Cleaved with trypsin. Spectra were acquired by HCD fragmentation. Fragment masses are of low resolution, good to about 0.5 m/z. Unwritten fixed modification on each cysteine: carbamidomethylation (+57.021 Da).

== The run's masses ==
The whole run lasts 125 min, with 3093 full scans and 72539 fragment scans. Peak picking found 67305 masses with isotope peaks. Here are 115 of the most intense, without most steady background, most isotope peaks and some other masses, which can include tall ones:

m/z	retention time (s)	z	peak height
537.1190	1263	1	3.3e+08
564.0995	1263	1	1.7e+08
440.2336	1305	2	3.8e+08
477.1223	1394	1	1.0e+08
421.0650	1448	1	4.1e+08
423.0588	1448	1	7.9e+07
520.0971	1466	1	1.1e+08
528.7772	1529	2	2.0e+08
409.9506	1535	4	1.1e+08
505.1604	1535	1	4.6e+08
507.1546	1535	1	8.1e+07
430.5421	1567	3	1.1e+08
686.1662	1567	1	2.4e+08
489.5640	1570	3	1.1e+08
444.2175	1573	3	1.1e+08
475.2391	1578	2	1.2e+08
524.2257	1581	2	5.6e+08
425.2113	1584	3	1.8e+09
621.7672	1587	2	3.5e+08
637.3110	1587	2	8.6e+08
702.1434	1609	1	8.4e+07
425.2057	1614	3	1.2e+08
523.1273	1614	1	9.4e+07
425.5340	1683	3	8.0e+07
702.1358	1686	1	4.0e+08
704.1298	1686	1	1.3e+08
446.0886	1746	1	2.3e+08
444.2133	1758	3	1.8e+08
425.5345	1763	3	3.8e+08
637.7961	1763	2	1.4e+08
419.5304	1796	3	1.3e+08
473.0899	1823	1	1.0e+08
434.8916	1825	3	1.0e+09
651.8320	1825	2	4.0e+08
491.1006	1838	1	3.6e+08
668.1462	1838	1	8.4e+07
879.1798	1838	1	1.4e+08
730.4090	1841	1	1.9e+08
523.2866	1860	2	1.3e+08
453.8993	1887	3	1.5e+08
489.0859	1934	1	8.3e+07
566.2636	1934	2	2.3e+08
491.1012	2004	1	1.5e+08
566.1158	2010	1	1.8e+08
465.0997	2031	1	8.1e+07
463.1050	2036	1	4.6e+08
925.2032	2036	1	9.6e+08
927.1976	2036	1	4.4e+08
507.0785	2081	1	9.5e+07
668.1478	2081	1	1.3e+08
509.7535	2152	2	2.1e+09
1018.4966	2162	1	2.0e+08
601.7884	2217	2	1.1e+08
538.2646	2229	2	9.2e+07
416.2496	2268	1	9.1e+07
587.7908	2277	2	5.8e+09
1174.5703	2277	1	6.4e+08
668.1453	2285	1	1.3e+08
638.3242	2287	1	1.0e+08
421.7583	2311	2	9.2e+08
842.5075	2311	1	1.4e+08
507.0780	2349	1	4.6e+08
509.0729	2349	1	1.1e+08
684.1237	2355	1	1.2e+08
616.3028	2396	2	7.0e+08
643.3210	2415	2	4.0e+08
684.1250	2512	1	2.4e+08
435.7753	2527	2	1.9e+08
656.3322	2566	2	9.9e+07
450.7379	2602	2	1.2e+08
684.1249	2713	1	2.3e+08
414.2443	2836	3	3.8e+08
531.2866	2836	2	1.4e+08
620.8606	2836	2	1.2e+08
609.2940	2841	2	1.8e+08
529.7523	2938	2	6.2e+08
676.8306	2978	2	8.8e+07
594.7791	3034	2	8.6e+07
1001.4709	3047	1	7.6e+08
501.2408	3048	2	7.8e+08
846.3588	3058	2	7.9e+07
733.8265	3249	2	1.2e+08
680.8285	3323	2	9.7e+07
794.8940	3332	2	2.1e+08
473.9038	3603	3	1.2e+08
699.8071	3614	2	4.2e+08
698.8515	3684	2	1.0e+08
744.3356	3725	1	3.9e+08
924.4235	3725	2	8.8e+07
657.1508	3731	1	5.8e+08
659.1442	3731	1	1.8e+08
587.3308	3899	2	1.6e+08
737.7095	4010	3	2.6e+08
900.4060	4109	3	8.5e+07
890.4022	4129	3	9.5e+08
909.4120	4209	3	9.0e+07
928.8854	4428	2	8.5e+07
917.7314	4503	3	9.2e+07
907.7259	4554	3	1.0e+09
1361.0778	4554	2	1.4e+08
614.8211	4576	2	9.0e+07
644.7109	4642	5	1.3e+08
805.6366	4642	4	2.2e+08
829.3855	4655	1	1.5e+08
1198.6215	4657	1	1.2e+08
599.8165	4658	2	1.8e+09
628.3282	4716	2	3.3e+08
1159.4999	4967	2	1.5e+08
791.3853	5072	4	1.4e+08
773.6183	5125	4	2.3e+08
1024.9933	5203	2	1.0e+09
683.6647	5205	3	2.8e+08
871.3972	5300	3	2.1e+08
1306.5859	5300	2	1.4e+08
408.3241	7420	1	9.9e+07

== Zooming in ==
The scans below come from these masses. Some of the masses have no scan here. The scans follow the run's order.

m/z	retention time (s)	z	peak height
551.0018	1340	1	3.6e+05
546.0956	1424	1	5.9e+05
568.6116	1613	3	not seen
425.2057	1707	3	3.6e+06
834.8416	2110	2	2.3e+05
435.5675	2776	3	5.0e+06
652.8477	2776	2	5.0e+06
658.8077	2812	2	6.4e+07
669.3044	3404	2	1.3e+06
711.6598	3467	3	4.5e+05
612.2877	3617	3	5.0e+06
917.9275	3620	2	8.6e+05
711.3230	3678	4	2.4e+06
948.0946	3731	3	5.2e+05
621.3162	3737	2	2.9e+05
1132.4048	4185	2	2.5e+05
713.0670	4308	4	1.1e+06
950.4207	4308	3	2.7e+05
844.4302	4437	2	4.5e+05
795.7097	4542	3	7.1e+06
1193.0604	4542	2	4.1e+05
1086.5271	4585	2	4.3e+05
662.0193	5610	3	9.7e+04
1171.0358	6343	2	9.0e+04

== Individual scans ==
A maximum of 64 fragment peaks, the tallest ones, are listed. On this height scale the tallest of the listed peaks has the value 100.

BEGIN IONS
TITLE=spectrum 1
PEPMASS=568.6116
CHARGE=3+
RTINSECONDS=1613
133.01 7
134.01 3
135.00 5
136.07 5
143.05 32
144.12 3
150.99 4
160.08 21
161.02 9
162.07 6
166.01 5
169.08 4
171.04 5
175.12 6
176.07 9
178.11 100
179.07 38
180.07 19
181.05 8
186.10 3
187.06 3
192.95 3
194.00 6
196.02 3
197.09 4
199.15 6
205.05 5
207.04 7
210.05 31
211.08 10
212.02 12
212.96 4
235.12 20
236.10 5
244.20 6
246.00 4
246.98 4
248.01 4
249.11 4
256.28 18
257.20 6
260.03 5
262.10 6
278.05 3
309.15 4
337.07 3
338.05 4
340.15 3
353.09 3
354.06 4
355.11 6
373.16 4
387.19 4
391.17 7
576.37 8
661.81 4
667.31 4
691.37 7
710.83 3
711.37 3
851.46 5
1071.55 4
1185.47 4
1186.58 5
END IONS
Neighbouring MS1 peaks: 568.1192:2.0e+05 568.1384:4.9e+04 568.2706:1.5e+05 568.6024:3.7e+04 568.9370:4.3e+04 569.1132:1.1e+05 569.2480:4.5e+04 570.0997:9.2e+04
Putative peptide: no confident match

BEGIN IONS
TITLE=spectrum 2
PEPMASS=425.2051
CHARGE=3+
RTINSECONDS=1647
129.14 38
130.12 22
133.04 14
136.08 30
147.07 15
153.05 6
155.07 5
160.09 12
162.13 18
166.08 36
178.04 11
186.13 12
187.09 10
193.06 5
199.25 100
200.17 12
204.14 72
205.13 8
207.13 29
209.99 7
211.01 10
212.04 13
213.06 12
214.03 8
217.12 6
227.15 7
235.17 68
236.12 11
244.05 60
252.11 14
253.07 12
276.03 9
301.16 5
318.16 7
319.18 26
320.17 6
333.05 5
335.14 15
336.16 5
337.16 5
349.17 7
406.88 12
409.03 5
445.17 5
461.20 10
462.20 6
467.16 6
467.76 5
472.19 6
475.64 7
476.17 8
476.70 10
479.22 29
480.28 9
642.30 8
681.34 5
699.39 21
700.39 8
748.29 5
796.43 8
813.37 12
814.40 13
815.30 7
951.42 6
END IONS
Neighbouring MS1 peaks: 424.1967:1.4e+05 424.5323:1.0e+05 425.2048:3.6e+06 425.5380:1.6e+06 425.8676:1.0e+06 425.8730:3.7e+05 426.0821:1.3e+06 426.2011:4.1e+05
Putative peptide: LIPHNGYCDGK
Match probability: 0.99
Fragment matches:
y1 +K: 147.07
y2 +G: 204.14
y3 +D: 319.18
y3^2: 160.09
y4 +C: 479.22
y5 +Y: 642.30
y6 +G: 699.39
y7 +N: 813.37
y8^2 +H: 476.17
b2 +LI: 227.15
y1-H2O: 129.14
y2-H2O: 186.13
y3-H2O: 301.16
y6-H2O: 681.34
a2: 199.25
y4-H2O or b4: 461.20
imm Y: 136.08
y4 isotope: 480.28
y6 isotope: 700.39

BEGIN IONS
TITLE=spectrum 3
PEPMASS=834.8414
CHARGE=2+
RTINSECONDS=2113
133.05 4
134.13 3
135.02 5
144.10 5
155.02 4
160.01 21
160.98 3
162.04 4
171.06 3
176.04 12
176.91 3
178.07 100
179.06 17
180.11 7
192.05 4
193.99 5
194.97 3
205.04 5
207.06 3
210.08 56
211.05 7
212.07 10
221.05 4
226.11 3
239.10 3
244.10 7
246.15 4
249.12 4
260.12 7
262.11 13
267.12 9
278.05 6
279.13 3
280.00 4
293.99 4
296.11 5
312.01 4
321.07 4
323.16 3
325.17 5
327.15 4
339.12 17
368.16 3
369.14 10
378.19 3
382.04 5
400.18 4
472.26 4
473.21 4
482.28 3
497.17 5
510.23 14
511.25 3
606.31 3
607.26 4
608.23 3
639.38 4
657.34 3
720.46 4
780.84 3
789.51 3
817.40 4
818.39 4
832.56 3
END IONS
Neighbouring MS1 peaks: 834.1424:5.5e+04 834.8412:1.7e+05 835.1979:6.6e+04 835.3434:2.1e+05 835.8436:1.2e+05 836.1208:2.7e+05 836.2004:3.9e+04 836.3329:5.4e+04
Putative peptide: HEENPINPGVDQCC
Match probability: 0.80
Fragment matches:
y2 +CC: 339.12
b2 +HE: 267.12
b4 +EN: 510.23
b5 +P: 607.26
y2-H2O: 321.07
b2-H2O: 249.12
b3-H2O: 378.19
a2: 239.10
a3: 368.16
a4: 482.28
b4 isotope: 511.25

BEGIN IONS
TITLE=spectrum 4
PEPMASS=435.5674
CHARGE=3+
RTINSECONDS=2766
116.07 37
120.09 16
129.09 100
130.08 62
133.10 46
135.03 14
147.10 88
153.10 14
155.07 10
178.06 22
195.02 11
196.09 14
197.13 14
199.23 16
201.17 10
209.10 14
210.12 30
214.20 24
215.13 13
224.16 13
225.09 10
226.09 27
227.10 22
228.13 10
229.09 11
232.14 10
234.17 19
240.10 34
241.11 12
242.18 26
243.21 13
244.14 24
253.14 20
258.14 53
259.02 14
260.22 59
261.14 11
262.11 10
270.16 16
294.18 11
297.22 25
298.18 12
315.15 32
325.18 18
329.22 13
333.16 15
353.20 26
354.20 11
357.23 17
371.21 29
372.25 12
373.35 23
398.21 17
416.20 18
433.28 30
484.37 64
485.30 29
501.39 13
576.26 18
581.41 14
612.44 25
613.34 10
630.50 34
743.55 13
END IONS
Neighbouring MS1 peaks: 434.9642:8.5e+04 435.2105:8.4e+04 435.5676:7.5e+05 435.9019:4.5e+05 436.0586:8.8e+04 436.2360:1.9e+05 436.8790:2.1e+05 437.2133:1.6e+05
Putative peptide: DKATCVEQILK
Match probability: 0.99
Fragment matches:
y1 +K: 147.10
y2 +L: 260.22
y3 +I: 373.35
y4 +Q: 501.39
y5 +E: 630.50
b2 +DK: 244.14
b3 +A: 315.15
b4 +T: 416.20
b5 +C: 576.26
y1-H2O: 129.09
y2-H2O: 242.18
y4-NH3: 484.37
b2-H2O: 226.09
b4-H2O: 398.21
y4-NH3 isotope: 485.30

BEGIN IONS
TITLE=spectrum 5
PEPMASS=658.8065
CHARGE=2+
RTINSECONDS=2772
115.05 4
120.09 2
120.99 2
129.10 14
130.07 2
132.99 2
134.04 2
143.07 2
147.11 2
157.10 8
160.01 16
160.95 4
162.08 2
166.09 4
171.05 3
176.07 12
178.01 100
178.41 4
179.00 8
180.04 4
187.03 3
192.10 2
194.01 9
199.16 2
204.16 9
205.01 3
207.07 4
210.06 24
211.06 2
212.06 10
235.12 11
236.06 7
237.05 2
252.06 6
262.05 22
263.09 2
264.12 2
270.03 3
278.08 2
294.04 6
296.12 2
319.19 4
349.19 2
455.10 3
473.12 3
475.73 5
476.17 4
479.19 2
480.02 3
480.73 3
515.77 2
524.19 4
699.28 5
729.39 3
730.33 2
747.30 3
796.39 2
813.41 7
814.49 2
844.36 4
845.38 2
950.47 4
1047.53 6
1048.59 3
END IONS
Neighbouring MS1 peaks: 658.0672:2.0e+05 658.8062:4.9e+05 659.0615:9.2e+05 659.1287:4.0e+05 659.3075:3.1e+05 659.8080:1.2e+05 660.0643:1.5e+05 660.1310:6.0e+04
Relative to scan 2, this peptide measures about 43.00 Da heavier. The peaks in common include scan 2's y1, y2, y3, y4, y6, y7 and y8^2.
Putative peptide: (+43.01)-LIPHNGYCDGK
Match probability: 0.90
Fragment matches:
y1 +K: 147.11
y2 +G: 204.16
y3 +D: 319.19
y4 +C: 479.19
y6 +GY: 699.28
y7 +N: 813.41
y8 +H: 950.47
y8^2: 475.73
y9 +P: 1047.53
b1 +(+43.01)-L: 157.10
y7-NH3: 796.39
b3-H2O: 349.19
a1 or y1-H2O: 129.10
y7 isotope: 814.49
y9 isotope: 1048.59

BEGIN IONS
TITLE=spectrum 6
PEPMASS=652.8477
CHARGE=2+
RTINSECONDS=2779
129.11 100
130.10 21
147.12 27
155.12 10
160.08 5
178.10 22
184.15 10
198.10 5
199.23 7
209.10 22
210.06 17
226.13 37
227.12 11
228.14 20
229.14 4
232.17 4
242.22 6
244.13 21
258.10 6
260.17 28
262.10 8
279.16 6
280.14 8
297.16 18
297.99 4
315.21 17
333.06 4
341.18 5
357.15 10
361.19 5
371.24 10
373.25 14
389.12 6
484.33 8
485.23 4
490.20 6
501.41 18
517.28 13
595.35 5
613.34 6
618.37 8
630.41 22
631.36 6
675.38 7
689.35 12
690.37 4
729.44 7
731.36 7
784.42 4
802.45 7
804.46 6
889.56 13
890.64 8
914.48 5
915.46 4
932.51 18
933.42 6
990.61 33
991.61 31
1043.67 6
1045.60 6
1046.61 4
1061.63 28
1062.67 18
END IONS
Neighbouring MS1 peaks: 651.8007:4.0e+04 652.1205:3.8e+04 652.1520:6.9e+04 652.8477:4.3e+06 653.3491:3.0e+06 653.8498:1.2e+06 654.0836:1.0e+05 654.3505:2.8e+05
Same neutral mass as scan 4, at another charge and at about the same time. Recurring here: that scan's b2, b3, y1, y2, y3, y4 and y5.
Putative peptide: DKATCVEQILK
Match probability: 0.99
Fragment matches:
y1 +K: 147.12
y2 +L: 260.17
y3 +I: 373.25
y4 +Q: 501.41
y5 +E: 630.41
y6 +V: 729.44
y7 +C: 889.56
y8 +T: 990.61
y9 +A: 1061.63
y10^2 +K: 595.35
b2 +DK: 244.13
b3 +A: 315.21
b6 +TCV: 675.38
b7 +E: 804.46
b8 +Q: 932.51
b9 +I: 1045.60
y1-H2O: 129.11
y2-H2O: 242.22
y4-NH3: 484.33
y5-NH3: 613.34
y9-H2O: 1043.67
b2-H2O: 226.13
b3-H2O: 297.16
b8-H2O: 914.48
y5 isotope: 631.36
y7 isotope: 890.64
b8 isotope: 933.42
b9 isotope: 1046.61
y9 isotope: 1062.67

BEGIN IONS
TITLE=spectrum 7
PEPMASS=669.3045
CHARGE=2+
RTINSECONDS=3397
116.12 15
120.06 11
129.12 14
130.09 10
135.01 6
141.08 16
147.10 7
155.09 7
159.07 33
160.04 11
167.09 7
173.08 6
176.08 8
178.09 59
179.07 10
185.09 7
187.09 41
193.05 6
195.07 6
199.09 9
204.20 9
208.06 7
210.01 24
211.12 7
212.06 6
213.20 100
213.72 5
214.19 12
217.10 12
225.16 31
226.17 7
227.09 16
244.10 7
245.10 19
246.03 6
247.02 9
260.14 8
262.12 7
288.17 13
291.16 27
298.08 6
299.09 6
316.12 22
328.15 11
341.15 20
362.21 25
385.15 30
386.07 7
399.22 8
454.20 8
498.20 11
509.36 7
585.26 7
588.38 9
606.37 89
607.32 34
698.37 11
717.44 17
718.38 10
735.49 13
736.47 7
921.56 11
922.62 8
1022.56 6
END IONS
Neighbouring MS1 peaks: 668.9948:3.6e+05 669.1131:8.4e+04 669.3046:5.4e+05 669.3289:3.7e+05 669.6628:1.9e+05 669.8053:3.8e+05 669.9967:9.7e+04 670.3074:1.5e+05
Putative peptide: ADETWEPFASGK
Match probability: 0.99
Fragment matches:
y1 +K: 147.10
y2 +G: 204.20
y3 +S: 291.16
y4 +A: 362.21
y5 +F: 509.36
y6 +P: 606.37
y7 +E: 735.49
y8 +W: 921.56
y9 +T: 1022.56
b2 +AD: 187.09
b3 +E: 316.12
y1-H2O: 129.12
y6-H2O: 588.38
y7-H2O: 717.44
b3-H2O: 298.08
b3-NH3: 299.09
b4-H2O: 399.22
b5-H2O: 585.26
a3: 288.17
imm F: 120.06
y6 isotope: 607.32
y7 isotope: 736.47
y8 isotope: 922.62

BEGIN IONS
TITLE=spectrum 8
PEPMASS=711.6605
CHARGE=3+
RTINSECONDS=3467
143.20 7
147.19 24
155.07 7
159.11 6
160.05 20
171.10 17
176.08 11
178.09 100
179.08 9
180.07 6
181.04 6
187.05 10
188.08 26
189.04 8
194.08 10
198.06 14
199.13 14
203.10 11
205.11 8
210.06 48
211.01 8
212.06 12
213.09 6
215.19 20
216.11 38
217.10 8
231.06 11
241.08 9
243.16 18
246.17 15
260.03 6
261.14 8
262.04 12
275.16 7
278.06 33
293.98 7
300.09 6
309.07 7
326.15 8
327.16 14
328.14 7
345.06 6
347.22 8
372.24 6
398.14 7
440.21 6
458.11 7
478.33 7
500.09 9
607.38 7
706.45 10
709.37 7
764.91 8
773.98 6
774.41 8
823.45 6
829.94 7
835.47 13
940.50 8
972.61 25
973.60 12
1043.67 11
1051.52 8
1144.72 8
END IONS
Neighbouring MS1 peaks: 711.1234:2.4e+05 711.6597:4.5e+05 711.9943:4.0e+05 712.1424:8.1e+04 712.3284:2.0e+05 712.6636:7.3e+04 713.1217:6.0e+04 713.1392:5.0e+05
Putative peptide: NTELEEGSETAHEVEMTVK
Match probability: 0.99
Fragment matches:
y1 +K: 147.19
y2 +V: 246.17
y3 +T: 347.22
y4 +M: 478.33
y5 +E: 607.38
y6 +V: 706.45
y7 +E: 835.47
y8 +H: 972.61
y9 +A: 1043.67
y10 +T: 1144.72
y13^2 +GSE: 709.37
y14^2 +E: 773.98
b2 +NT: 216.11
b3 +E: 345.06
b4 +L: 458.11
b2-H2O: 198.06
b2-NH3: 199.13
b3-H2O: 327.16
b4-H2O: 440.21
a2: 188.08
y8 isotope: 973.60

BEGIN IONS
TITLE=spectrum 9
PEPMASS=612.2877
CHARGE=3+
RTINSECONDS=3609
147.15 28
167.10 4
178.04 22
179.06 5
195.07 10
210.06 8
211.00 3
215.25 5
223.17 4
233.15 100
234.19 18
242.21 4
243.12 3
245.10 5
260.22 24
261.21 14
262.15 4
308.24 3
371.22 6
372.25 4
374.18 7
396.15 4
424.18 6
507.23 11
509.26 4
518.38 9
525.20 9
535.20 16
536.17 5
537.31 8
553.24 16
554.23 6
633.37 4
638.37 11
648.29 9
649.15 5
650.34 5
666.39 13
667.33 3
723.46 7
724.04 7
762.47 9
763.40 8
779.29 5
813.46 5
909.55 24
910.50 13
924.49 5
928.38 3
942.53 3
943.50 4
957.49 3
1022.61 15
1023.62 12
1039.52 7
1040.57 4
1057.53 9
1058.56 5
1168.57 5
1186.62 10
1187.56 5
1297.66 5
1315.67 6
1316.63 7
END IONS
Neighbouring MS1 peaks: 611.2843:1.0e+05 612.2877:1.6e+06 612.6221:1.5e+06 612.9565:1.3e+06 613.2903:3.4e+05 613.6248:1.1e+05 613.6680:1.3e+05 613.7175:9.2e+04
Putative peptide: FIEGGDGHLFEDEEIK
Match probability: 0.99
Fragment matches:
y1 +K: 147.15
y2 +I: 260.22
y4 +EE: 518.38
y5 +D: 633.37
y6 +E: 762.47
y7 +F: 909.55
y8 +L: 1022.61
y11^2 +DGH: 666.39
y13^2 +GG: 723.46
b8: 813.46
b10^2 +LF: 537.31
y3-H2O: 371.22
b12-H2O^2: 650.34
a2: 233.15
a7: 648.29
y7 isotope: 910.50
y8 isotope: 1023.62

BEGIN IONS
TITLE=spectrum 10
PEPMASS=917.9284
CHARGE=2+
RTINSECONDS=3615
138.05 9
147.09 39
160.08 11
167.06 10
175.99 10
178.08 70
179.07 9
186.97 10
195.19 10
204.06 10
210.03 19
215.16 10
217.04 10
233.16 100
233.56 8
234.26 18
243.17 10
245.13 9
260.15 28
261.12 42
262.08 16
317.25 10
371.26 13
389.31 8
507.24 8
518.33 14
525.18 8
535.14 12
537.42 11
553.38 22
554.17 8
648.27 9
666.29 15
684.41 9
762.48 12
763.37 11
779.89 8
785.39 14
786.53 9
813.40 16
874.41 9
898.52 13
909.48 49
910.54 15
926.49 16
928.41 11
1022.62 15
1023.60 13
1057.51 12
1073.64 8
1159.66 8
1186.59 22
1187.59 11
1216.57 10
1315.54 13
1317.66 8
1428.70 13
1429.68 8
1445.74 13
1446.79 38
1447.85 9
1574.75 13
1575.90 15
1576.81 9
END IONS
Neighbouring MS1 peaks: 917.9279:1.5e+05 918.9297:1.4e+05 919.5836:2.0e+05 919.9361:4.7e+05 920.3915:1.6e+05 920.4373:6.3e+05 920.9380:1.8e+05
Same neutral mass as scan 9, in a different charge state and at about the same time. The peaks in common include that scan's b8, b10^2, y1, y2, y4, y6, y8 and y11^2.
Putative peptide: FIEGGDGHLFEDEEIK
Match probability: 0.99
Fragment matches:
y1 +K: 147.09
y2 +I: 260.15
y3 +E: 389.31
y4 +E: 518.33
y6 +ED: 762.48
y8 +LF: 1022.62
y9 +H: 1159.66
y10 +G: 1216.57
y11^2 +D: 666.29
y13 +GG: 1445.74
y14 +E: 1574.75
b2 +FI: 261.12
b8: 813.40
b9 +L: 926.49
b10 +F: 1073.64
b10^2: 537.42
b12 +ED: 1317.66
b13 +E: 1446.79
b14 +E: 1575.90
y3-H2O: 371.26
a2: 233.16
a7: 648.27
a9: 898.52
b2-H2O or y2-NH3: 243.17
b13-H2O or y13-NH3: 1428.70
b13 isotope: 1447.85
b14 isotope: 1576.81

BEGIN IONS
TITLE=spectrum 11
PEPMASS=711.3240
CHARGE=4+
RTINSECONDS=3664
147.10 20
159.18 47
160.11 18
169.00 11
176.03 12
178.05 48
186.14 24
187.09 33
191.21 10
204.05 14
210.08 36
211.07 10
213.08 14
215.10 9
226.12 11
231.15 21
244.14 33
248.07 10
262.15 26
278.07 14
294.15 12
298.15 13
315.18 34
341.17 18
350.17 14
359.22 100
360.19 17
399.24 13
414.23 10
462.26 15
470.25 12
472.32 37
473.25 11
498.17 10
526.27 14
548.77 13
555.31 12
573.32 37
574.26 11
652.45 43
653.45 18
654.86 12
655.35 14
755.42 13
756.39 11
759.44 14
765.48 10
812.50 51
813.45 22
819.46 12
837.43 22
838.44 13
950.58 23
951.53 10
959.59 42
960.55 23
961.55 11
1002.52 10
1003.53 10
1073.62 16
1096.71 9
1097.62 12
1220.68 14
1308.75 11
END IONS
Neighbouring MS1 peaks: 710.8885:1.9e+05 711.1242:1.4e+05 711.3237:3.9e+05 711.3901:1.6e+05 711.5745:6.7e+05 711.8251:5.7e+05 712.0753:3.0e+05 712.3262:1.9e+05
Putative peptide: ADQFANEWGQSGKDPN(+0.98)HFGPADLPDK
Match probability: 0.80
Lower-ranked matches: ADQFAN(+0.98)EWGQSGKDPNHFGPADLPDK, 0.05
Fragment matches for the leading candidate:
y1 +K: 147.10
y2 +D: 262.15
y3 +P: 359.22
y4 +L: 472.32
y5^2 +D: 294.15
y7 +PA: 755.42
y8 +G: 812.50
y9 +F: 959.59
y10 +H: 1096.71
y10^2: 548.77
y12 +PN(+0.98): 1308.75
y12^2: 654.86
b2 +AD: 187.09
b3 +Q: 315.18
b4 +F: 462.26
y2-H2O: 244.14
y3-H2O: 341.17
b2-H2O: 169.00
b3-NH3: 298.15
imm W: 159.18
y3 isotope: 360.19
y4 isotope: 473.25
y8 isotope: 813.45
y9 isotope: 960.55

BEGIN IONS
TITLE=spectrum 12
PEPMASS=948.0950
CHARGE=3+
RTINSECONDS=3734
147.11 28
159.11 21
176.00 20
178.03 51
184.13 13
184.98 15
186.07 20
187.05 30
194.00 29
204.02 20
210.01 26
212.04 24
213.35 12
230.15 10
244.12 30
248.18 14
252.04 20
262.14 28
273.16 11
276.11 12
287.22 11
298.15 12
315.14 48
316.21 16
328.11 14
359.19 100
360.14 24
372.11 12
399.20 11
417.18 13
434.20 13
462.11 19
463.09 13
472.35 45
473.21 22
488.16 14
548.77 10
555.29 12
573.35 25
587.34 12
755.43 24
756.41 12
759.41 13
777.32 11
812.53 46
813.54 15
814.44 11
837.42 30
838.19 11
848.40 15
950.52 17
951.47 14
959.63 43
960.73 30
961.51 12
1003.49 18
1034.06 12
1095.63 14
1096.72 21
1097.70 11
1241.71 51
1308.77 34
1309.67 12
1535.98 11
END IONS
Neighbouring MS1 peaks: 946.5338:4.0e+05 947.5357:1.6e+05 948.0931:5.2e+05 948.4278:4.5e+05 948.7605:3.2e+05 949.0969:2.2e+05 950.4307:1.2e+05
Putative peptide: ADQFANEWGQSGKDPN(+0.98)HFGPADLPDK
Match probability: 0.80
Lower-ranked matches: ADQFAN(+0.98)EWGQSGKDPNHFGPADLPDK, 0.10
Fragment matches for the leading candidate:
y1 +K: 147.11
y2 +D: 262.14
y3 +P: 359.19
y4 +L: 472.35
y5 +D: 587.34
y7 +PA: 755.43
y8 +G: 812.53
y9 +F: 959.63
y10 +H: 1096.72
y10^2: 548.77
y12 +PN(+0.98): 1308.77
y16^2: 848.40
y19^2 +WGQ: 1034.06
b2 +AD: 187.05
b3 +Q: 315.14
b4 +F: 462.11
y2-H2O: 244.12
b3-NH3: 298.15
a3: 287.22
a4: 434.20
imm W: 159.11
y3 isotope: 360.14
y7 isotope: 756.41
y8 isotope: 813.54
y9 isotope: 960.73
y10 isotope: 1097.70
y12 isotope: 1309.67

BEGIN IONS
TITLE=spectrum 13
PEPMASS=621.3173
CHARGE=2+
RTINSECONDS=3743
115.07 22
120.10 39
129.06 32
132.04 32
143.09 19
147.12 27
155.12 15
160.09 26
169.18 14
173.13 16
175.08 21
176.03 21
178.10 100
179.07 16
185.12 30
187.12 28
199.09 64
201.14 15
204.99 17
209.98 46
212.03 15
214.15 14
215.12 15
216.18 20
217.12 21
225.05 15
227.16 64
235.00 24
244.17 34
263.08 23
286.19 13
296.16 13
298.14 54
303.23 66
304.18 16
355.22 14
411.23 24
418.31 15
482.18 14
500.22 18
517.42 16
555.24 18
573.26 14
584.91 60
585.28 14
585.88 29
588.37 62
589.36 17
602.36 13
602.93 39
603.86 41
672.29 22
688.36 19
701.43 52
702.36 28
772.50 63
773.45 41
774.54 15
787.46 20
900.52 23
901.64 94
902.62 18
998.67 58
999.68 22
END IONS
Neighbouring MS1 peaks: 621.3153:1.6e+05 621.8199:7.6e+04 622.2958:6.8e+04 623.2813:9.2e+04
Putative peptide: GWPEALAVDGAR
Match probability: 0.99
Fragment matches:
y1 +R: 175.08
y3 +GA: 303.23
y4 +D: 418.31
y5 +V: 517.42
y6 +A: 588.37
y7 +L: 701.43
y8 +A: 772.50
y9 +E: 901.64
y10 +P: 998.67
b2 +GW: 244.17
y3-NH3: 286.19
a2: 216.18
y6 isotope: 589.36
y7 isotope: 702.36
y8 isotope: 773.45
y9 isotope: 902.62
y10 isotope: 999.68

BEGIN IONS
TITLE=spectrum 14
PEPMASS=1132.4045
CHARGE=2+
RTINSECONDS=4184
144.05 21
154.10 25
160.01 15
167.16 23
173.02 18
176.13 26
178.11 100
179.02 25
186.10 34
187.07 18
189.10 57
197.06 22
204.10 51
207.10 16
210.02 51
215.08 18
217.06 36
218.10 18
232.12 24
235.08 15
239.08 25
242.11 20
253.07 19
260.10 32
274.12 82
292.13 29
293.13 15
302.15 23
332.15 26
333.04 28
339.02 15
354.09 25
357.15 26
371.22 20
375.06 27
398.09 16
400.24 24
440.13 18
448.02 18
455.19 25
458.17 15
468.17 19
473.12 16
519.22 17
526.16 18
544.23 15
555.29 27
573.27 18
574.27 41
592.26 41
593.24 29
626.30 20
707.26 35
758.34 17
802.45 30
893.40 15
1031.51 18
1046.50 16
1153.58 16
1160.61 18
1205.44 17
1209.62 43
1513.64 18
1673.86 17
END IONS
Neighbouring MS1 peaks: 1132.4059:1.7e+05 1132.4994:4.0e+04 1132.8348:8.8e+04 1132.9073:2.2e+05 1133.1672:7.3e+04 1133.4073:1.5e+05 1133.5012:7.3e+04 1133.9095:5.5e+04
Putative peptide: SEDGSDCGDADFDWDHTFST
Match probability: 0.99
Fragment matches:
y2 +ST: 207.10
y3 +F: 354.09
y4 +T: 455.19
y5 +H: 592.26
y6 +D: 707.26
y7 +W: 893.40
y13: 1513.64
b2 +SE: 217.06
b3 +D: 332.15
y5-H2O: 574.27
b4-H2O: 371.22
b5-H2O: 458.17
b6-H2O: 573.27
a2: 189.10

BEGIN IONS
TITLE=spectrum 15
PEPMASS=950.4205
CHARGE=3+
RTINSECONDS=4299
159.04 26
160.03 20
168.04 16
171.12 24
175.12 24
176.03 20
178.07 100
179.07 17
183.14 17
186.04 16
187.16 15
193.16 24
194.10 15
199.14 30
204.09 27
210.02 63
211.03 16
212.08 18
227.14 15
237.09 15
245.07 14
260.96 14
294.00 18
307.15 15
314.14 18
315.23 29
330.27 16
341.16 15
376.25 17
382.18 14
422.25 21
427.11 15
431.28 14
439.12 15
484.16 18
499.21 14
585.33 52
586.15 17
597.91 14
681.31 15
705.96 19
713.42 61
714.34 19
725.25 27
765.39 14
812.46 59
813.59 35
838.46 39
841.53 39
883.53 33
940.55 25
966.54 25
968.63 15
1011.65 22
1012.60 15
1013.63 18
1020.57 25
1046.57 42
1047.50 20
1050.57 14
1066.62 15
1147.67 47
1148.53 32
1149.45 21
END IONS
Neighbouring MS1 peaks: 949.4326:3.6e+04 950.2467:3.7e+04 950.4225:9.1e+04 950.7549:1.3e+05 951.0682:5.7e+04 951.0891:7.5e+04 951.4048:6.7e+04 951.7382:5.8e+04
Putative peptide: KGNDDHWIIDTDYETYAVQYSCR
Match probability: 0.99
Fragment matches:
y1 +R: 175.12
y3 +SC: 422.25
y4 +Y: 585.33
y5 +Q: 713.42
y6 +V: 812.46
y7 +A: 883.53
y8 +Y: 1046.57
y9 +T: 1147.67
b8: 966.54
b10^2 +ID: 597.91
b12^2 +TD: 705.96
imm W: 159.04
y4 isotope: 586.15
y5 isotope: 714.34
y6 isotope: 813.59
y8 isotope: 1047.50
y9 isotope: 1148.53

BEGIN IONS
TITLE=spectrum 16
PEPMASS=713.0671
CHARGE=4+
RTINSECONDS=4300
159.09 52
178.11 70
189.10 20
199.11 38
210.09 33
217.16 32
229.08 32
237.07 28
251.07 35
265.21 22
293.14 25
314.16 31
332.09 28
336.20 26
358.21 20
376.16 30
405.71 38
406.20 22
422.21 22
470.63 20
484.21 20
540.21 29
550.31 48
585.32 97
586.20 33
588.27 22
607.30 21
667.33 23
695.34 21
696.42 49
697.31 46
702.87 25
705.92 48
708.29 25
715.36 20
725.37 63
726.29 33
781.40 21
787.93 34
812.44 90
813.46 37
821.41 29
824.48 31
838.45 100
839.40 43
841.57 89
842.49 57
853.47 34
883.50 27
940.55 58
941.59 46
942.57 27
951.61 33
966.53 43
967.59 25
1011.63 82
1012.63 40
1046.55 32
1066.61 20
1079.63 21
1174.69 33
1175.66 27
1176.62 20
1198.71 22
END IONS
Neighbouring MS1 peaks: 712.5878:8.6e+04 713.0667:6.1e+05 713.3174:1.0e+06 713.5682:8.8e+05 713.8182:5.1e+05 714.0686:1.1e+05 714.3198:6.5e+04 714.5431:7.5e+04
Same neutral mass as scan 15, at another charge and at about the same time. The peaks in common include that scan's b8, b12^2, y3, y4, y6, y7 and y8.
Putative peptide: KGNDDHWIIDTDYETYAVQYSCR
Match probability: 0.99
Fragment matches:
y3 +SCR: 422.21
y4 +Y: 585.32
y4^2: 293.14
y6 +VQ: 812.44
y7 +A: 883.50
y8 +Y: 1046.55
b6: 667.33
b7 +W: 853.47
b8 +I: 966.53
b8^2: 484.21
b9 +I: 1079.63
b9^2: 540.21
b12^2 +DTD: 705.92
y5-H2O: 695.34
imm W: 159.09
y4 isotope: 586.20
y6 isotope: 813.46
b8 isotope: 967.59

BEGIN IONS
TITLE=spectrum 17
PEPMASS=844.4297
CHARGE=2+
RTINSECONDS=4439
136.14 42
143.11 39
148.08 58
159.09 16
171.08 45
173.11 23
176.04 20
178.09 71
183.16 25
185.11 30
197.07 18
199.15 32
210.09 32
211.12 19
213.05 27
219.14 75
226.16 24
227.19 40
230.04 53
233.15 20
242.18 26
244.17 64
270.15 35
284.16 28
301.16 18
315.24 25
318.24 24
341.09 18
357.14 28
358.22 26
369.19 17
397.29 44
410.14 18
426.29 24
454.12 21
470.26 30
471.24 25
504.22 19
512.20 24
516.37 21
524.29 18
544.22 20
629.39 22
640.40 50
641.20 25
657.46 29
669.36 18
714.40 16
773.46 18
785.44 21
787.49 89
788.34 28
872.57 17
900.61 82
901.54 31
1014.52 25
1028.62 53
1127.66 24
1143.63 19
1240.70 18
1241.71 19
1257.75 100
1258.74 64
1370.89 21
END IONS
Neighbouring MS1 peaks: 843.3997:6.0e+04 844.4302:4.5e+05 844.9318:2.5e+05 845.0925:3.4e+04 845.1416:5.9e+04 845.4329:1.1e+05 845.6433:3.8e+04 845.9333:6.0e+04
Putative peptide: KDPEGLFLQDNIVAE
Match probability: 0.99
Fragment matches:
y1 +E: 148.08
y2 +A: 219.14
y3 +V: 318.24
y8: 901.54
b2 +KD: 244.17
b4 +PE: 470.26
b6 +GL: 640.40
b7 +F: 787.49
b8 +L: 900.61
b9 +Q: 1028.62
b10 +D: 1143.63
b11 +N: 1257.75
b11^2: 629.39
b12 +I: 1370.89
y3-NH3: 301.16
b2-H2O: 226.16
b2-NH3: 227.19
b11-NH3: 1240.70
a8: 872.57
b7 isotope: 788.34
b11 isotope: 1258.74

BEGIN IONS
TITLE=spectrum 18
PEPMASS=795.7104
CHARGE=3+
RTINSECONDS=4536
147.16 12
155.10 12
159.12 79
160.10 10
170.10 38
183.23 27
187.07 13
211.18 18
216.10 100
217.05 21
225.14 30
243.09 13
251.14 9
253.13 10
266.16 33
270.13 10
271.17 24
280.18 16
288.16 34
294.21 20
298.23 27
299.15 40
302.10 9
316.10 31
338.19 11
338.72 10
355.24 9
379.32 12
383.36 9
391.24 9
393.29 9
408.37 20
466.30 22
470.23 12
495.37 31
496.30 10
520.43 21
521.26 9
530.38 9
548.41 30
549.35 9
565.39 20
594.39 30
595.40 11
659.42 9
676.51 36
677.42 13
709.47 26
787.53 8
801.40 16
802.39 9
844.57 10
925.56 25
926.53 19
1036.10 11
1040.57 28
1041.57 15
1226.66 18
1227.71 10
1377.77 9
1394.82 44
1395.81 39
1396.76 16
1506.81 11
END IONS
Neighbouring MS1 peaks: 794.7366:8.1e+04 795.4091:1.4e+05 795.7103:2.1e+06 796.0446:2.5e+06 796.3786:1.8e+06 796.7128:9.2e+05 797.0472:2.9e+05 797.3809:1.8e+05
Putative peptide: WEPLSIHQPAWDSEDVSNFK
Match probability: 0.99
Fragment matches:
y1 +K: 147.16
y2 +F: 294.21
y3 +N: 408.37
y4 +S: 495.37
y5 +V: 594.39
y6 +D: 709.47
y6^2: 355.24
y8 +SE: 925.56
y9 +D: 1040.57
y10 +W: 1226.66
y12 +PA: 1394.82
b2 +WE: 316.10
a2: 288.16
imm W: 159.12
y4 isotope: 496.30
y8 isotope: 926.53
y9 isotope: 1041.57
y10 isotope: 1227.71
y12 isotope: 1395.81

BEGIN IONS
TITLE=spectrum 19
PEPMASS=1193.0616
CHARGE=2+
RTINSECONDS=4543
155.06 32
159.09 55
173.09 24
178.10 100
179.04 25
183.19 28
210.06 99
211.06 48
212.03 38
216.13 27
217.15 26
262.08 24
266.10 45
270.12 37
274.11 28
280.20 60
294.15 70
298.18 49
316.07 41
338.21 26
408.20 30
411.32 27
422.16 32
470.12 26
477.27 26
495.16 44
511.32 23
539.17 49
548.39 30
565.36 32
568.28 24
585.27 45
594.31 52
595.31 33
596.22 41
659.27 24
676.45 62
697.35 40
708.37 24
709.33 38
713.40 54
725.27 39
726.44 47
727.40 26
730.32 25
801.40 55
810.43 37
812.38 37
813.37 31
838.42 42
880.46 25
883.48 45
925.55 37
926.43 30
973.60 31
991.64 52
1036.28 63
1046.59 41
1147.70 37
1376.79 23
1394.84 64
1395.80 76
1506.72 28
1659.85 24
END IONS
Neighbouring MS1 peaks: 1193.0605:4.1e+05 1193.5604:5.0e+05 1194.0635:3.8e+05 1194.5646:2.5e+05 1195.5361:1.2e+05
The same neutral mass as scan 18, in a different charge state and at about the same time. The peaks in common include scan 18's b2, y2, y3, y4, y5, y6, y8 and y12.
Putative peptide: WEPLSIHQPAWDSEDVSNFK
Match probability: 0.99
Fragment matches:
y2 +FK: 294.15
y3 +N: 408.20
y4 +S: 495.16
y5 +V: 594.31
y6 +D: 709.33
y7 +E: 838.42
y8 +S: 925.55
y12: 1394.84
y14 +HQ: 1659.85
b2 +WE: 316.07
b6: 726.44
b8 +HQ: 991.64
b18^2: 1046.59
y4-H2O: 477.27
b2-H2O: 298.18
b6-H2O: 708.37
b6 isotope: 727.40

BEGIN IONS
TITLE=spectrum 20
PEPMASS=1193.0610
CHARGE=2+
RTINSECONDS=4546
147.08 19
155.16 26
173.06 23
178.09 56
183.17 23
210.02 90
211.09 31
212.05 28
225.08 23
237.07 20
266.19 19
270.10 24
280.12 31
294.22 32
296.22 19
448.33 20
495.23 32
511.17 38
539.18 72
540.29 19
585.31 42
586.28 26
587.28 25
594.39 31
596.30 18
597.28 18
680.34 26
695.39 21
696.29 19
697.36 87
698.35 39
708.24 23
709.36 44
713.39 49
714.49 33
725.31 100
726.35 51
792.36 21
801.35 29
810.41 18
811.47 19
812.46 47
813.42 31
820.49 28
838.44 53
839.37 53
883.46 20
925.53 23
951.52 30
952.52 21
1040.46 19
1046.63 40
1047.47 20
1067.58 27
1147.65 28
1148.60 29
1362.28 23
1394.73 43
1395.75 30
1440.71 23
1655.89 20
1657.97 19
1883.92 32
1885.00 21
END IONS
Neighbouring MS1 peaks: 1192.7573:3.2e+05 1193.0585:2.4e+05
The same precursor as scan 19 and at about the same time. The peaks in common include scan 19's b18^2, y2, y4, y5, y6, y7, y8 and y12.
Putative peptide: WEPLSIHQPAWDSEDVSNFK
Match probability: 0.99
Fragment matches:
y1 +K: 147.08
y2 +F: 294.22
y4 +SN: 495.23
y5 +V: 594.39
y6 +D: 709.36
y7 +E: 838.44
y8 +S: 925.53
y9 +D: 1040.46
y12 +PAW: 1394.73
b18^2: 1046.63
y7-H2O: 820.49
b5-NH3: 596.30
a5: 585.31
y12 isotope: 1395.75

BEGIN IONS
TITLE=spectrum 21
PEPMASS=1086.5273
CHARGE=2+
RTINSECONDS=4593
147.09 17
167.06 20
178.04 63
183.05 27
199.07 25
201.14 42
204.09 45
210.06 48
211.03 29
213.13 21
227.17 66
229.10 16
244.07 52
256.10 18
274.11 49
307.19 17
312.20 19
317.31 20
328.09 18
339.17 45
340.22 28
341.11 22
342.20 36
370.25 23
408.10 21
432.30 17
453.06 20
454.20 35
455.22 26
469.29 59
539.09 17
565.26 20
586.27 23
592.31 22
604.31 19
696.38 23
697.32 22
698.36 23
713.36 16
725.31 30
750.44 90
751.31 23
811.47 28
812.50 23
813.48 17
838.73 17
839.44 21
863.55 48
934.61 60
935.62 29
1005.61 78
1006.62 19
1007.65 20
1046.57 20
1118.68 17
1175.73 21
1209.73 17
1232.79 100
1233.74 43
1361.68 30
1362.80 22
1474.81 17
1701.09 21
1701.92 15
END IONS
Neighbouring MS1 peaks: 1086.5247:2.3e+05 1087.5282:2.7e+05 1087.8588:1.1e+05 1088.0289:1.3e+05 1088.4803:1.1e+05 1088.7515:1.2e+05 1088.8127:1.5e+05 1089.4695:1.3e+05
Putative peptide: EVQDPELEGGLAAISACDGLK
Match probability: 0.99
Fragment matches:
y1 +K: 147.09
y3 +GL: 317.31
y4 +D: 432.30
y5 +C: 592.31
y7 +SA: 750.44
y8 +I: 863.55
y9 +A: 934.61
y10 +A: 1005.61
y11 +L: 1118.68
y12 +G: 1175.73
y13 +G: 1232.79
y14 +E: 1361.68
y15 +L: 1474.81
y17 +PE: 1701.09
b2 +EV: 229.10
b6: 698.36
b7 +L: 811.47
b3-H2O: 339.17
b4-H2O: 454.20
a2: 201.14
y7 isotope: 751.31
y9 isotope: 935.62
y10 isotope: 1006.62
y13 isotope: 1233.74
y14 isotope: 1362.80
y17 isotope: 1701.92

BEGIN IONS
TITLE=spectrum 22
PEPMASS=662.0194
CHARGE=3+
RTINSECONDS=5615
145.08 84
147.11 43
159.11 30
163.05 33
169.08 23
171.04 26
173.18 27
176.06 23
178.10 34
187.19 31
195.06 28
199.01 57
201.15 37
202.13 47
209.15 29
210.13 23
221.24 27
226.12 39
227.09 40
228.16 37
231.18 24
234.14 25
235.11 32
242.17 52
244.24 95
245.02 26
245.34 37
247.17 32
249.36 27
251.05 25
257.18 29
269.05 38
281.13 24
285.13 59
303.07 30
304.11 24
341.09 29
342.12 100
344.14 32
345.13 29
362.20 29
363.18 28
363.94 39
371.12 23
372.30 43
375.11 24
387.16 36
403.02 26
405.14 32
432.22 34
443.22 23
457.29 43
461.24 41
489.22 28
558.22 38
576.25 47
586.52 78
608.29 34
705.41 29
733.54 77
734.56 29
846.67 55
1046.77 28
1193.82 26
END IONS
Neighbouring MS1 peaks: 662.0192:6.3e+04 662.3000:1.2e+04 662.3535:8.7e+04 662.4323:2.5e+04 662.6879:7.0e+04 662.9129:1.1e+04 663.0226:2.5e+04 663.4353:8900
Putative peptide: SGGTFPEDFSILFTIKPK
Match probability: 0.99
Fragment matches:
y1 +K: 147.11
y2 +P: 244.24
y3 +K: 372.30
y5 +TI: 586.52
y6 +F: 733.54
y7 +L: 846.67
y9 +SI: 1046.77
y10 +F: 1193.82
b2 +SG: 145.08
b3 +G: 202.13
b4 +T: 303.07
b4-H2O: 285.13
b5-H2O: 432.22
y6 isotope: 734.56

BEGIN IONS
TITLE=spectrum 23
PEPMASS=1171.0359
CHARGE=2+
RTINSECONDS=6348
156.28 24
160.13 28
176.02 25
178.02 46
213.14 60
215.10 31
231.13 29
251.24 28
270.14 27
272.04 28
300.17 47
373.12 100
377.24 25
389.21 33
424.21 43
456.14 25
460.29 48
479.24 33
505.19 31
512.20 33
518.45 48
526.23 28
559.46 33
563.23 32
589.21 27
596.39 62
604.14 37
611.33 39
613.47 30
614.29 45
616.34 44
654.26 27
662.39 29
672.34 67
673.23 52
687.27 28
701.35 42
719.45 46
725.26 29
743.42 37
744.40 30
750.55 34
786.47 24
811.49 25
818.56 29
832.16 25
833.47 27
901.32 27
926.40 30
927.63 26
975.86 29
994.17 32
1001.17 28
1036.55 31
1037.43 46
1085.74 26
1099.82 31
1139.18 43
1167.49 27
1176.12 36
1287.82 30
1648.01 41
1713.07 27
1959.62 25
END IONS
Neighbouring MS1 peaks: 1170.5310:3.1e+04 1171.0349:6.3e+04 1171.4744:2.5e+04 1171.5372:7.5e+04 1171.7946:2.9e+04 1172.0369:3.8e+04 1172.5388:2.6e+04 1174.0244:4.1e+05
Putative peptide: ITDTGSSGLMLVEFFAP(+15.99)WCGH
Match probability: 0.80
Fragment matches:
y1 +H: 156.28
y2 +G: 213.14
y3 +C: 373.12
y4 +W: 559.46
y5 +P(+15.99): 672.34
y6 +A: 743.42
y8 +FF: 1037.43
b2 +IT: 215.10
b7: 662.39
b8 +G: 719.45
y5-H2O: 654.26
y6-H2O: 725.26
b8-H2O: 701.35
a5: 460.29

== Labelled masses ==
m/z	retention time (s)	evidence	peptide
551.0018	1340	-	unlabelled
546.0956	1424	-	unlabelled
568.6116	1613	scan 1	unlabelled
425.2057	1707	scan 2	LIPHNGYCDGK
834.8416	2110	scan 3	HEENPINPGVDQCC (uncertain)
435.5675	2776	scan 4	DKATCVEQILK
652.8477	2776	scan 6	DKATCVEQILK
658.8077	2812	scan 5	(+43.01)-LIPHNGYCDGK
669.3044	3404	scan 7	ADETWEPFASGK
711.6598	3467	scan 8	NTELEEGSETAHEVEMTVK
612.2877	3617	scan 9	FIEGGDGHLFEDEEIK
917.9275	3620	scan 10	FIEGGDGHLFEDEEIK
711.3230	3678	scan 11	ADQFANEWGQSGKDPN(+0.98)HFGPADLPDK (uncertain)
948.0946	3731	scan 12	ADQFANEWGQSGKDPN(+0.98)HFGPADLPDK (site uncertain)
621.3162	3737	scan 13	GWPEALAVDGAR
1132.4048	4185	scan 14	SEDGSDCGDADFDWDHTFST
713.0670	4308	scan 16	KGNDDHWIIDTDYETYAVQYSCR
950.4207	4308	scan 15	KGNDDHWIIDTDYETYAVQYSCR
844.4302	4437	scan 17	KDPEGLFLQDNIVAE
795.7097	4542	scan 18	WEPLSIHQPAWDSEDVSNFK
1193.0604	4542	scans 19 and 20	WEPLSIHQPAWDSEDVSNFK
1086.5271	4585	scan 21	EVQDPELEGGLAAISACDGLK
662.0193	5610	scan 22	SGGTFPEDFSILFTIKPK
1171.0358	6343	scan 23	ITDTGSSGLMLVEFFAP(+15.99)WCGH (uncertain)